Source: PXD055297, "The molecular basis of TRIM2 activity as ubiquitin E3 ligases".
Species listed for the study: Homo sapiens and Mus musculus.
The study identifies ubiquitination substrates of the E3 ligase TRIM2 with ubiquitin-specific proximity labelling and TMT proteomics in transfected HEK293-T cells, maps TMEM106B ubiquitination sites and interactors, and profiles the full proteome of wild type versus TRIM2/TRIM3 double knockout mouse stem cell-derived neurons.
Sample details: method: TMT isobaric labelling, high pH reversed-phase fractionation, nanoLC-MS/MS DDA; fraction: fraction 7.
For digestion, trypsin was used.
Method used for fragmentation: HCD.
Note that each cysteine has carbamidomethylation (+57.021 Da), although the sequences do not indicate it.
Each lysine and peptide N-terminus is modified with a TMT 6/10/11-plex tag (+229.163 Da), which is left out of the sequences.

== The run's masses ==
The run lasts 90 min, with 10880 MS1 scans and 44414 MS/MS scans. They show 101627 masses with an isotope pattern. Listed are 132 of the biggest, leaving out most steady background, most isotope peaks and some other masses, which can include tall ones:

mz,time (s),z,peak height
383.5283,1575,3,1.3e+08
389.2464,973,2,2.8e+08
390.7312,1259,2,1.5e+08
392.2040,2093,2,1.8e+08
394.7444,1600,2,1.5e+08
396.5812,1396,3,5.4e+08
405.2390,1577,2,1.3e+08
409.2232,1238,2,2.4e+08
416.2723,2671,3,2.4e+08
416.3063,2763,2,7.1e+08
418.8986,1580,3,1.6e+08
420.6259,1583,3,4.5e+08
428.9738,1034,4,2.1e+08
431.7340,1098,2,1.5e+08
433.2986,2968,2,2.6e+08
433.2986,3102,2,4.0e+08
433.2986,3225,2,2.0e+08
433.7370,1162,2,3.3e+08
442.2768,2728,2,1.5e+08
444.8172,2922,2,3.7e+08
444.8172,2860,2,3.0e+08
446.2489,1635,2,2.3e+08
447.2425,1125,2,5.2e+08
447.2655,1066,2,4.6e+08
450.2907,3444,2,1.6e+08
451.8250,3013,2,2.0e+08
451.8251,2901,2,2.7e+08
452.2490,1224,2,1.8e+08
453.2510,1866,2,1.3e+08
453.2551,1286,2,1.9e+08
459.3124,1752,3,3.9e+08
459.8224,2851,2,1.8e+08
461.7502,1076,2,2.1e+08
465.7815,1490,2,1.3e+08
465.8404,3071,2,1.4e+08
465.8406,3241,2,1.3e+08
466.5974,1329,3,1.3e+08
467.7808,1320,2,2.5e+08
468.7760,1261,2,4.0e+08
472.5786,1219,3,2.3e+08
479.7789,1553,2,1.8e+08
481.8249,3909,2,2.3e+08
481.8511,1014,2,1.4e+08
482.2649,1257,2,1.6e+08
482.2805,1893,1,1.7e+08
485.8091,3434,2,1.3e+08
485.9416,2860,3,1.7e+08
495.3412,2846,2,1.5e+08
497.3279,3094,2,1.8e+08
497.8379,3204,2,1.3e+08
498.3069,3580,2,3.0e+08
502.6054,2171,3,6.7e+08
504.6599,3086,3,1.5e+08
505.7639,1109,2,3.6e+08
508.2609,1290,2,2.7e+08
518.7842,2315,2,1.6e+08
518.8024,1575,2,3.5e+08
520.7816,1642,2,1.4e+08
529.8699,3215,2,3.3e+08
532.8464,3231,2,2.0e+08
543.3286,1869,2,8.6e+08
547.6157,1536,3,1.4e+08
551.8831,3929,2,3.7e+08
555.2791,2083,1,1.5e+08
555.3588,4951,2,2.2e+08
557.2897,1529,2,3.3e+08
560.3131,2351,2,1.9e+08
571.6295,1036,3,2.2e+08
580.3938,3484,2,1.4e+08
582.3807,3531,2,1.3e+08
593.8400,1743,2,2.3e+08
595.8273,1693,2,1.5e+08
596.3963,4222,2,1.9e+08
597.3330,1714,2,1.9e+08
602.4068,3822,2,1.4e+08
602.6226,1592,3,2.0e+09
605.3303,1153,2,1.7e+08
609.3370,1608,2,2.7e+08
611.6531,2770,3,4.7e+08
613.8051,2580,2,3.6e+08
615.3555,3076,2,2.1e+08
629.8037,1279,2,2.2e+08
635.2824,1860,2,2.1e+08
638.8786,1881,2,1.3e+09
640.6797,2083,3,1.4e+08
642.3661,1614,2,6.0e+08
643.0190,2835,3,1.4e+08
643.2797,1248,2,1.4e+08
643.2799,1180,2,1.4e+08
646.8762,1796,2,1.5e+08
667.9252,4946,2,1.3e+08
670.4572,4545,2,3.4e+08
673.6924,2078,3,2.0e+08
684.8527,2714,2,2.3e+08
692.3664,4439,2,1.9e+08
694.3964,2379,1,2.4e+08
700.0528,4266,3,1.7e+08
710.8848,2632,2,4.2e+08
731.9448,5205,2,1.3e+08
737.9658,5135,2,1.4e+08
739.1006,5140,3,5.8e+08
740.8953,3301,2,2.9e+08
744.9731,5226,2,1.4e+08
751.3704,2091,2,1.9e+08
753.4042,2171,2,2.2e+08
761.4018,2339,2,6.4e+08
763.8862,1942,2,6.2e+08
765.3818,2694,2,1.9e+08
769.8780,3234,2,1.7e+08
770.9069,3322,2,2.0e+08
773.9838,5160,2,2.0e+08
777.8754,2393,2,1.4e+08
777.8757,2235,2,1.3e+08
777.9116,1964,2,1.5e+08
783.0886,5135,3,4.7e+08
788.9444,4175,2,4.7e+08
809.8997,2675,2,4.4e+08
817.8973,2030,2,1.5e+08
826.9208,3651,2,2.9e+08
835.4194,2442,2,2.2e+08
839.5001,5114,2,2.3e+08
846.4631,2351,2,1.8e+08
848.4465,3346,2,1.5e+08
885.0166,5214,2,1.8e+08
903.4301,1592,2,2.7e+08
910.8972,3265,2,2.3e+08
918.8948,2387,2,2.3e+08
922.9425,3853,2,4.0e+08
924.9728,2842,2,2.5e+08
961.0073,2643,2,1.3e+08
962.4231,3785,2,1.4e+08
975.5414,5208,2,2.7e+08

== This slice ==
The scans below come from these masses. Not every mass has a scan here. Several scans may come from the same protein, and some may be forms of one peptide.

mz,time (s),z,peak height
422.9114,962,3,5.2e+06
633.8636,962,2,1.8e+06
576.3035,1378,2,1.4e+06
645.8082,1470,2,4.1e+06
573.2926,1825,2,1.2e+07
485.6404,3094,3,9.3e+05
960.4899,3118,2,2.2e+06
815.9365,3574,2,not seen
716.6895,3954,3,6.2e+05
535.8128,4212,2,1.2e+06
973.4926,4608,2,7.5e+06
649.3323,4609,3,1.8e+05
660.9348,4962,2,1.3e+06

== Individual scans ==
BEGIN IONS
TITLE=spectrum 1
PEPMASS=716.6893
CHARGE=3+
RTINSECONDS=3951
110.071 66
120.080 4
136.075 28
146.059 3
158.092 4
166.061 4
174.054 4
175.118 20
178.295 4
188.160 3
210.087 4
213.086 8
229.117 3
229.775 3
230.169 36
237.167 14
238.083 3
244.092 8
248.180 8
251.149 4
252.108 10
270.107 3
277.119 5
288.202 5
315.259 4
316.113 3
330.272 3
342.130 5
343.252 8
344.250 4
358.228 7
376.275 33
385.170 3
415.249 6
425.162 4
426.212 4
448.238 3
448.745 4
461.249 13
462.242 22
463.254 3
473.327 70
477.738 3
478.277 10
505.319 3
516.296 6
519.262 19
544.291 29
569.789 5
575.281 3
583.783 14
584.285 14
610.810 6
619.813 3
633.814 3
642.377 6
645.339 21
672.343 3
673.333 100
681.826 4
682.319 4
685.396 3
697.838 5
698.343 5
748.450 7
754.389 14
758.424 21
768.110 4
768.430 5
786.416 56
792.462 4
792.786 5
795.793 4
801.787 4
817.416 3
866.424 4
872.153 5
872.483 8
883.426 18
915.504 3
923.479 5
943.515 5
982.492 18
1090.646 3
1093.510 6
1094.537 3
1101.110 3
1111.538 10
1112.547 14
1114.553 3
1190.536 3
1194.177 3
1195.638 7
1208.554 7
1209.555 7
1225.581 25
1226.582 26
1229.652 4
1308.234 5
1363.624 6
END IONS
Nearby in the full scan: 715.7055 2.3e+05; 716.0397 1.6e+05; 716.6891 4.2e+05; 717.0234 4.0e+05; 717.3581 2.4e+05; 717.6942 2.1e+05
Matched peaks: 175.118: y1 +R; 288.202: y2 +L; 478.277: y3 +W[Trp->Kynurenin]; 754.389: y5 +FE; 883.426: y6 +E; 982.492: y7 +V; 1111.538: y8 +E; 1225.581: y9 +N; 681.826: y10²⁺ +H; 358.228: b1 +Q; 415.249: b2 +G; 544.291: b3 +E; 673.333: b4 +E; 786.416: b5 +I; 923.479: b6 +H; 462.242: b6²⁺; 519.262: b7²⁺ +N; 583.783: b8²⁺ +E; 697.838: b10²⁺ +VE; 158.092: y1-NH3; 461.249: y3-NH3; 1208.554: y9-NH3; 516.296: a3; 645.339: a4; 758.424: a5; 229.117: internal-EV; 244.092: internal-NE; 251.149: internal-IH; 252.108: internal-HN; 277.119: internal-EF; 316.113: internal-GEE; 110.071: immonium H; 120.080: immonium F; 230.169: tag ion; 584.285: b8²⁺ isotope; 698.343: b10²⁺ isotope; 1112.547: y8 isotope; 1209.555: y9-NH3 isotope; 1226.582: y9 isotope
ID: QGEEIHNEVEFEW[Trp->Kynurenin]LR
Conf.: highly likely, 90%
Other contenders: -

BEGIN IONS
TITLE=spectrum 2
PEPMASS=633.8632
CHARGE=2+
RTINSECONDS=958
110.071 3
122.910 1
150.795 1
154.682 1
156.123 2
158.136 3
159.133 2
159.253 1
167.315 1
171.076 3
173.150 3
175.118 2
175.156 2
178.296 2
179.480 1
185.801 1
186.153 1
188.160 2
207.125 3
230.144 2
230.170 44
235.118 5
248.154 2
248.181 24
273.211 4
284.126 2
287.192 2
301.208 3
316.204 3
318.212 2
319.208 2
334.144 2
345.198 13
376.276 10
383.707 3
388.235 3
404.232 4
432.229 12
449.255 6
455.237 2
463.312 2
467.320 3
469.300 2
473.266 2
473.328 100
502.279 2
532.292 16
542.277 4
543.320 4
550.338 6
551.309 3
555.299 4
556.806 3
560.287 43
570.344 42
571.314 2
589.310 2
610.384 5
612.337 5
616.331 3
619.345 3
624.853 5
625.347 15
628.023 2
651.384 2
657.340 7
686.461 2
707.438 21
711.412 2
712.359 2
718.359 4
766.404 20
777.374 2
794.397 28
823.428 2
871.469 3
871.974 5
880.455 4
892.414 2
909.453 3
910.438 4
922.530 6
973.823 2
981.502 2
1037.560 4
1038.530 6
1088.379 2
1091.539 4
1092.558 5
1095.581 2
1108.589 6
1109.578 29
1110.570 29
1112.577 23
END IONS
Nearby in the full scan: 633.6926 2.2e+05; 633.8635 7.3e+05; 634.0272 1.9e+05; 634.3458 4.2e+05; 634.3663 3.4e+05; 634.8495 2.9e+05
Matched peaks: 376.276: y1 +K; 473.328: y2 +P; 610.384: y3 +H; 707.438: y4 +P; 922.530: y6 +SQ; 345.198: b1 +D; 432.229: b2 +S; 560.287: b3 +Q; 657.340: b4 +P; 794.397: b5 +H; 542.277: b3-H2O; 777.374: b5-NH3; 404.232: a2; 532.292: a3; 766.404: a5; 624.853: precursor-H2O²⁺; 625.347: precursor-NH3²⁺; 207.125: internal-PH-CO; 235.118: internal-PH; 110.071: immonium H; 230.170: tag ion
ID: DSQPHPK
Conf.: almost certain, 98%
Other contenders: -

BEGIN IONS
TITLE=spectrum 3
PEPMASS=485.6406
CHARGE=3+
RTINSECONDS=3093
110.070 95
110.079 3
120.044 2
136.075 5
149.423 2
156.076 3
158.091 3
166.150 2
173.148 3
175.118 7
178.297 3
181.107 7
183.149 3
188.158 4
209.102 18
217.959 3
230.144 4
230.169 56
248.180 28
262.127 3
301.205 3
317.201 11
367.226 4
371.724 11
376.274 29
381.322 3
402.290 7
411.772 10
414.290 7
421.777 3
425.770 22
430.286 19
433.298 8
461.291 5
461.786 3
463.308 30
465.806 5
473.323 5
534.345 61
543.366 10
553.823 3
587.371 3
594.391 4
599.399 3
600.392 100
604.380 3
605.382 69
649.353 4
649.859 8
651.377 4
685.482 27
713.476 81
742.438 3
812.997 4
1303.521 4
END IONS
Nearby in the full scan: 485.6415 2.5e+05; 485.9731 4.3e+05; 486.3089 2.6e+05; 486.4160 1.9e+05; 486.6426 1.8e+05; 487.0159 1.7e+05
Matched peaks: 376.274: y1 +K; 463.308: y2 +S; 534.345: y3 +A; 605.382: y4 +A; 742.438: y5 +H; 371.724: y5²⁺; 317.201: b1 +S; 430.286: b2 +I; 543.366: b3 +L; 600.392: b4 +G; 713.476: b5 +L; 425.770: b6²⁺ +H; 461.291: b7²⁺ +A; 587.371: y4-H2O; 402.290: a2; 685.482: a5; 181.107: internal-HA-CO; 209.102: internal-HA; 110.070: immonium H; 230.169: tag ion
ID: SILGLHAASK
Conf.: almost certain, 99%
Other contenders: -

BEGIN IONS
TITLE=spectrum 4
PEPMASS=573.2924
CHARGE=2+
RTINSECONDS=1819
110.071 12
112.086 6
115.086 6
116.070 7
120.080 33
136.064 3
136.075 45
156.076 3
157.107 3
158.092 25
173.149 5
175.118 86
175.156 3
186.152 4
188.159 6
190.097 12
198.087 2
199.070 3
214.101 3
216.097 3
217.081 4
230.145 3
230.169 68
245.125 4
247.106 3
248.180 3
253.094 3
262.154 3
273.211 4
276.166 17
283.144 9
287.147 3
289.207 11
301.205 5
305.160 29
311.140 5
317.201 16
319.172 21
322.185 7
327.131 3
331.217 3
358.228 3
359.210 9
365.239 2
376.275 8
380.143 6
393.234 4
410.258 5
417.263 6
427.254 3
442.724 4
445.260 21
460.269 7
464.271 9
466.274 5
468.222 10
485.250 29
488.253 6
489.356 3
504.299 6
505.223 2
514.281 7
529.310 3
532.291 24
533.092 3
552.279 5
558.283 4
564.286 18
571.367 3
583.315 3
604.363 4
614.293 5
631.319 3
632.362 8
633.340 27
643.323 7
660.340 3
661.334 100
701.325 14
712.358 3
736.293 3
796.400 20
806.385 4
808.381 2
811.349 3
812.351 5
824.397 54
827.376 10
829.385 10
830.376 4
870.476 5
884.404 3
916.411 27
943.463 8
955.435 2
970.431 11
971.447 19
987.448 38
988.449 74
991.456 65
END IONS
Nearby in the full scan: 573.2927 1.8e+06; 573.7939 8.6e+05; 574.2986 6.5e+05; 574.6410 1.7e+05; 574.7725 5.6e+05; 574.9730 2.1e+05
Matched peaks: 175.118: y1 +R; 322.185: y2 +F; 485.250: y3 +Y; 614.293: y4 +E; 701.325: y5 +S; 829.385: y6 +Q; 317.201: b1 +S; 445.260: b2 +Q; 532.291: b3 +S; 661.334: b4 +E; 824.397: b5 +Y; 157.107: y1-H2O; 158.092: y1-NH3; 305.160: y2-NH3; 468.222: y3-NH3; 812.351: y6-NH3; 427.254: b2-H2O; 514.281: b3-H2O; 643.323: b4-H2O; 806.385: b5-H2O; 289.207: a1; 417.263: a2; 504.299: a3; 633.340: a4; 796.400: a5; 564.286: precursor-H2O²⁺; 198.087: internal-QS-H2O; 199.070: internal-SE-H2O; 216.097: internal-QS; 217.081: internal-SE; 283.144: internal-YF-CO; 311.140: internal-YF; 380.143: internal-SEY; 112.086: immonium R-NH3; 120.080: immonium F; 136.075: immonium Y; 230.169: tag ion
ID: SQSEYFR
Conf.: almost certain, 99%
Other contenders: -

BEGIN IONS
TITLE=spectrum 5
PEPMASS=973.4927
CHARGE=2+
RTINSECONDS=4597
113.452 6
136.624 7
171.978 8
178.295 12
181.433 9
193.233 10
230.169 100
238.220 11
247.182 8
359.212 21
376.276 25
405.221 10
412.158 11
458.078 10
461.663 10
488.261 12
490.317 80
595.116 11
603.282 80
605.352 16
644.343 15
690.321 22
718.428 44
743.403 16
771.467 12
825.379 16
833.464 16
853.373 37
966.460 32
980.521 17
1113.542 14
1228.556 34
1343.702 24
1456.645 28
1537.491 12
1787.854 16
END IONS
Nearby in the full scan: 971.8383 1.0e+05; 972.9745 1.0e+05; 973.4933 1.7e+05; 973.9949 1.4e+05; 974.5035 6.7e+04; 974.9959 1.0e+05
Matched peaks: 376.276: y1 +K; 490.317: y2 +N; 605.352: y3 +D; 718.428: y4 +L; 833.464: y5 +D; 980.521: y6 +F; 1343.702: y9 +SYL; 359.212: b1 +E; 488.261: b2 +E; 603.282: b3 +D; 690.321: b4 +S; 853.373: b5 +Y; 966.460: b6 +L; 1113.542: b7 +F; 1228.556: b8 +D; 1456.645: b10 +LD; 825.379: a5; 230.169: tag ion
ID: EEDSYLFDLDNK
Conf.: almost certain, 99%
Other contenders: -

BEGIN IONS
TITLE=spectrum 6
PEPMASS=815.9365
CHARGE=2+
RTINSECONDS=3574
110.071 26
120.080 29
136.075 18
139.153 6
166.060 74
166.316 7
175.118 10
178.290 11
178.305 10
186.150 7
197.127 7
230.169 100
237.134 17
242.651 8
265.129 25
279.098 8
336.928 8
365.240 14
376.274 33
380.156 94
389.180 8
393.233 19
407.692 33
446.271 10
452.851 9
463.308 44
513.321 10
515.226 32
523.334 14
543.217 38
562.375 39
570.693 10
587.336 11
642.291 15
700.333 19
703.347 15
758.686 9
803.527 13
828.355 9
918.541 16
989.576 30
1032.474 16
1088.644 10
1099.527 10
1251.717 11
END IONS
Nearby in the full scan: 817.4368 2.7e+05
Matched peaks: none made
ID: no peptide assigned

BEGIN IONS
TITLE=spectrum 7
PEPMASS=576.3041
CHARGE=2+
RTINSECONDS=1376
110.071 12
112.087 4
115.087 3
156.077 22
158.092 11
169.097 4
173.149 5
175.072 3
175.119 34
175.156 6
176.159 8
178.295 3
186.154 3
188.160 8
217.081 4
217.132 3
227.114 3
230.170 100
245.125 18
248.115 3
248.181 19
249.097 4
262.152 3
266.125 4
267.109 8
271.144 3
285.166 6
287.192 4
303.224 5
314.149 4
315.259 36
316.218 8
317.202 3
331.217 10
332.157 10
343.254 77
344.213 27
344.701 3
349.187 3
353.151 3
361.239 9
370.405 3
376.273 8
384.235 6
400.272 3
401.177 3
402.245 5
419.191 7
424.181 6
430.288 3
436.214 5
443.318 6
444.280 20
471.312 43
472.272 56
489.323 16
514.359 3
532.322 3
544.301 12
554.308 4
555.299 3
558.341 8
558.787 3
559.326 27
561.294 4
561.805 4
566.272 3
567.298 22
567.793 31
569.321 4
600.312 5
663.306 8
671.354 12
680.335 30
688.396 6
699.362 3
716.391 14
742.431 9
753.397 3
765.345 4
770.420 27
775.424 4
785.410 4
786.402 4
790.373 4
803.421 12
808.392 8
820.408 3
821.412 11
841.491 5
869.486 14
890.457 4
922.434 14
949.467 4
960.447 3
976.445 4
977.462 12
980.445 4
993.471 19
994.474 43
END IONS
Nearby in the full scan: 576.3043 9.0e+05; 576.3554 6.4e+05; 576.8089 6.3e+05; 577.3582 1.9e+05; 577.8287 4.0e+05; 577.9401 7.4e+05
Matched peaks: 175.119: y1 +R; 262.152: y2 +S; 349.187: y3 +S; 436.214: y4 +S; 680.335: y6 +PF; 808.392: y7 +Q; 344.213: b1 +N; 472.272: b2 +Q; 569.321: b3 +P; 716.391: b4 +F; 803.421: b5 +S; 890.457: b6 +S; 158.092: y1-NH3; 245.125: y2-NH3; 332.157: y3-NH3; 419.191: y4-NH3; 663.306: y6-NH3; 699.362: b4-NH3; 785.410: b5-H2O; 786.402: b5-NH3; 316.218: a1; 444.280: a2; 688.396: a4; 775.424: a5; 567.298: precursor-H2O²⁺; 567.793: precursor-NH3²⁺; 112.087: immonium R-NH3; 230.170: tag ion
ID: NQPFSSSR
Conf.: almost certain, 99%
Other contenders: -

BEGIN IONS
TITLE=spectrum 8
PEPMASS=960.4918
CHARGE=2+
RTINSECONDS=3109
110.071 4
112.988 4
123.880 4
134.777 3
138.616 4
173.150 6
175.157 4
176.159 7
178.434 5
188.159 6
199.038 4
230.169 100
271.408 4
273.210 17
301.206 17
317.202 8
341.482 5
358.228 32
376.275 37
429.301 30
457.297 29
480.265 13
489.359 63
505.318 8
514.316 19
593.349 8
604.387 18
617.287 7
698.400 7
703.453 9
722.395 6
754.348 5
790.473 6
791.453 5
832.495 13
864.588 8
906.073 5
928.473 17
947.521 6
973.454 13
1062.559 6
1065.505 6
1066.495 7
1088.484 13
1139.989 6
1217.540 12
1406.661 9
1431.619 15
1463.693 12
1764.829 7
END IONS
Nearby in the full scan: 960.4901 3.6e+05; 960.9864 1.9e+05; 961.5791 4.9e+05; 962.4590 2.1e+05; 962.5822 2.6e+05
Matched peaks: 376.275: y1 +K; 489.359: y2 +L; 604.387: y3 +D; 703.453: y4 +V; 832.495: y5 +E; 947.521: y6 +D; 1406.661: y10; 1463.693: y11 +G; 301.206: b1 +A; 358.228: b2 +G; 457.297: b3 +V; 514.316: b4 +G; 698.400: b6 +PS; 973.454: b8 +CD; 1088.484: b9 +D; 1431.619: b12 +EVD; 273.210: a1; 429.301: a3; 230.169: tag ion
ID: AGVGPSCDDEVDLK
Conf.: almost certain, 99%
Other contenders: -

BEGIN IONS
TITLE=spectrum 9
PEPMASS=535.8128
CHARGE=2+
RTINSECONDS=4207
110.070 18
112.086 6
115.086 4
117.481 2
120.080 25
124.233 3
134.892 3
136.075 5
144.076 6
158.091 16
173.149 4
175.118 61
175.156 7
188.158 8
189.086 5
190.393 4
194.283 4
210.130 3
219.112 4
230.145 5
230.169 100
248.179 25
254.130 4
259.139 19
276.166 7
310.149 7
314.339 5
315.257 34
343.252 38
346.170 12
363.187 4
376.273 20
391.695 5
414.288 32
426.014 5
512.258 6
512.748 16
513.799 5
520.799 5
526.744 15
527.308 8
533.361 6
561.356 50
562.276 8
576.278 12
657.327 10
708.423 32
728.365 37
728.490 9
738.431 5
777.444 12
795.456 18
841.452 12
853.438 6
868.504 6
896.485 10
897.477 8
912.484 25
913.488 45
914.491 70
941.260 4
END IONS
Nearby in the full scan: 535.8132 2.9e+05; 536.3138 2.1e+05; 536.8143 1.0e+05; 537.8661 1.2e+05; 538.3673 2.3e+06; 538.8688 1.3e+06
Matched peaks: 175.118: y1 +R; 276.166: y2 +T; 657.327: y5 +FFS; 728.365: y6 +A; 343.252: b1 +I; 414.288: b2 +A; 561.356: b3 +F; 708.423: b4 +F; 795.456: b5 +S; 158.091: y1-NH3; 259.139: y2-NH3; 346.170: y3-NH3; 777.444: b5-H2O; 315.257: a1; 533.361: a3; 189.086: internal-ST; 219.112: internal-AF; 112.086: immonium R-NH3; 120.080: immonium F; 230.169: tag ion
ID: IAFFSTR
Conf.: highly likely, 95%
Other contenders: -

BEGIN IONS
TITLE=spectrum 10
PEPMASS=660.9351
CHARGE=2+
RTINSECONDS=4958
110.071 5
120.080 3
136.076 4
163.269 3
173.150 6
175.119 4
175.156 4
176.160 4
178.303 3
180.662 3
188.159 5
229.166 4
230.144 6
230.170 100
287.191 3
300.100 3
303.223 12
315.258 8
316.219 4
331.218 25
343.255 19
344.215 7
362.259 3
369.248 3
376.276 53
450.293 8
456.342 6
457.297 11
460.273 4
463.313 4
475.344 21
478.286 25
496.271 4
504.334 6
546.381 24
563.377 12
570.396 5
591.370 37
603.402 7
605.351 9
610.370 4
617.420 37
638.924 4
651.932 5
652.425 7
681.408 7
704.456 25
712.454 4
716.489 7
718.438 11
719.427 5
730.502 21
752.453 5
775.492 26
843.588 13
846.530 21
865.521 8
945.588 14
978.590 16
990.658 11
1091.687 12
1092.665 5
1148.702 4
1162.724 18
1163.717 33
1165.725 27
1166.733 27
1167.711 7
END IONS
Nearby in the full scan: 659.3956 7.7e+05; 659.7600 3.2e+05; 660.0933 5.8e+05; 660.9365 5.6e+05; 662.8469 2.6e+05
Matched peaks: 376.276: y1 +K; 475.344: y2 +V; 546.381: y3 +A; 617.420: y4 +A; 730.502: y5 +L; 843.588: y6 +L; 990.658: y7 +F; 331.218: b1 +T; 478.286: b2 +F; 591.370: b3 +L; 704.456: b4 +L; 775.492: b5 +A; 846.530: b6 +A; 460.273: b2-H2O; 303.223: a1; 450.293: a2; 563.377: a3; 651.932: precursor-H2O²⁺; 652.425: precursor-NH3²⁺; 369.248: internal-LLAA; 120.080: immonium F; 230.170: tag ion
ID: TFLLAAVK
Conf.: almost certain, 99%
Other contenders: -

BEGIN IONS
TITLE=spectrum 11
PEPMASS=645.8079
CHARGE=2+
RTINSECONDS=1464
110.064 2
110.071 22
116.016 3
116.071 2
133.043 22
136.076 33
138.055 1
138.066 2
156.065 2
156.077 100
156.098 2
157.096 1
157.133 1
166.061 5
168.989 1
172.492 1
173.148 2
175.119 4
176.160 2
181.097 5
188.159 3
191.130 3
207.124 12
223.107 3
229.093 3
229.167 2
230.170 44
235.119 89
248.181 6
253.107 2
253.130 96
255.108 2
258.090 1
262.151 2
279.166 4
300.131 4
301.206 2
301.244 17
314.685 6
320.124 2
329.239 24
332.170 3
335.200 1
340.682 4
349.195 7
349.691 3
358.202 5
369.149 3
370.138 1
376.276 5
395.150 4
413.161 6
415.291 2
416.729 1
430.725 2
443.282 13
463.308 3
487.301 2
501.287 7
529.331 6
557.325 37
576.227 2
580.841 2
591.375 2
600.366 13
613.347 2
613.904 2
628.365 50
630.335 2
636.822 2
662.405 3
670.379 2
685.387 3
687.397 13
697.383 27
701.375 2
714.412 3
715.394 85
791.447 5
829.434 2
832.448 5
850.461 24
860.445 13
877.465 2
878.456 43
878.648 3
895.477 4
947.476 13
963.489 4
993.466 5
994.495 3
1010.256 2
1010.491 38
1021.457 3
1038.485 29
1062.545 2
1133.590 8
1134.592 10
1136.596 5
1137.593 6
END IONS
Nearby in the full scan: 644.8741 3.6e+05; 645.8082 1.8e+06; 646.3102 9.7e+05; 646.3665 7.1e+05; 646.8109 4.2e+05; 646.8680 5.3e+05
Matched peaks: 156.077: y1 +H; 253.130: y2 +P; 413.161: y3 +C; 576.227: y4 +Y; 329.239: b1 +V; 443.282: b2 +N; 557.325: b3 +N; 628.365: b4 +A; 715.394: b5 +S; 878.456: b6 +Y; 1038.485: b7 +C; 138.066: y1-H2O; 235.119: y2-H2O; 395.150: y3-H2O; 697.383: b5-H2O; 860.445: b6-H2O; 1021.457: b7-NH3; 301.244: a1; 415.291: a2; 529.331: a3; 600.366: a4; 687.397: a5; 850.461: a6; 1010.491: a7; 229.093: internal-NN; 258.090: internal-CP; 300.131: internal-NNA; 110.071: immonium H; 133.043: immonium C(cam); 136.076: immonium Y; 230.170: tag ion
ID: VNNASYCPH
Conf.: almost certain, 99%
Other contenders: -

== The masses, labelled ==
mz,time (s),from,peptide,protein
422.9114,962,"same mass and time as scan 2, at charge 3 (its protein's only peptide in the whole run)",DSQPHPK,Thumpd1 (rests on one peptide)
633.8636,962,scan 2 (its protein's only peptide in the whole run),DSQPHPK,Thumpd1 (rests on one peptide)
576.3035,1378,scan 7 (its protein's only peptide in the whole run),NQPFSSSR,Mtpap (rests on one peptide)
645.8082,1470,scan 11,VNNASYCPH,Ehmt1
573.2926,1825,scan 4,SQSEYFR,Fat4
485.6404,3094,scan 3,SILGLHAASK,Ehmt1
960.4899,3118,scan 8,AGVGPSCDDEVDLK,Fto
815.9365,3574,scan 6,unlabelled,-
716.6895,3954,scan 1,QGEEIHNEVEFEW[Trp->Kynurenin]LR,Fto
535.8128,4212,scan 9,IAFFSTR,Ehmt1
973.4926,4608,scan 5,EEDSYLFDLDNK,Ehmt1
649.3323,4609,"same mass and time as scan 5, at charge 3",EEDSYLFDLDNK,Ehmt1
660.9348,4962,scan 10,TFLLAAVK,Fat4

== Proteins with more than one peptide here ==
- Scans 1 and 8: 2 peptides of Alpha-ketoglutarate-dependent dioxygenase FTO (Fto, Q8BGW1). These scans cover residues 178-191 and 363-377 of its 502 residues.
- Scans 3, 5, 9 and 11: 4 peptides of Histone-lysine N-methyltransferase EHMT1 (Ehmt1, Q5DW34). These scans cover residues 211-220, 621-629, 1167-1178 and 1222-1228 of its 1296 residues.
- Scans 4 and 10: 2 peptides of Protocadherin Fat 4 (Fat4, Q2PZL6). These scans cover residues 2915-2921 and 3762-3769 of its 4981 residues.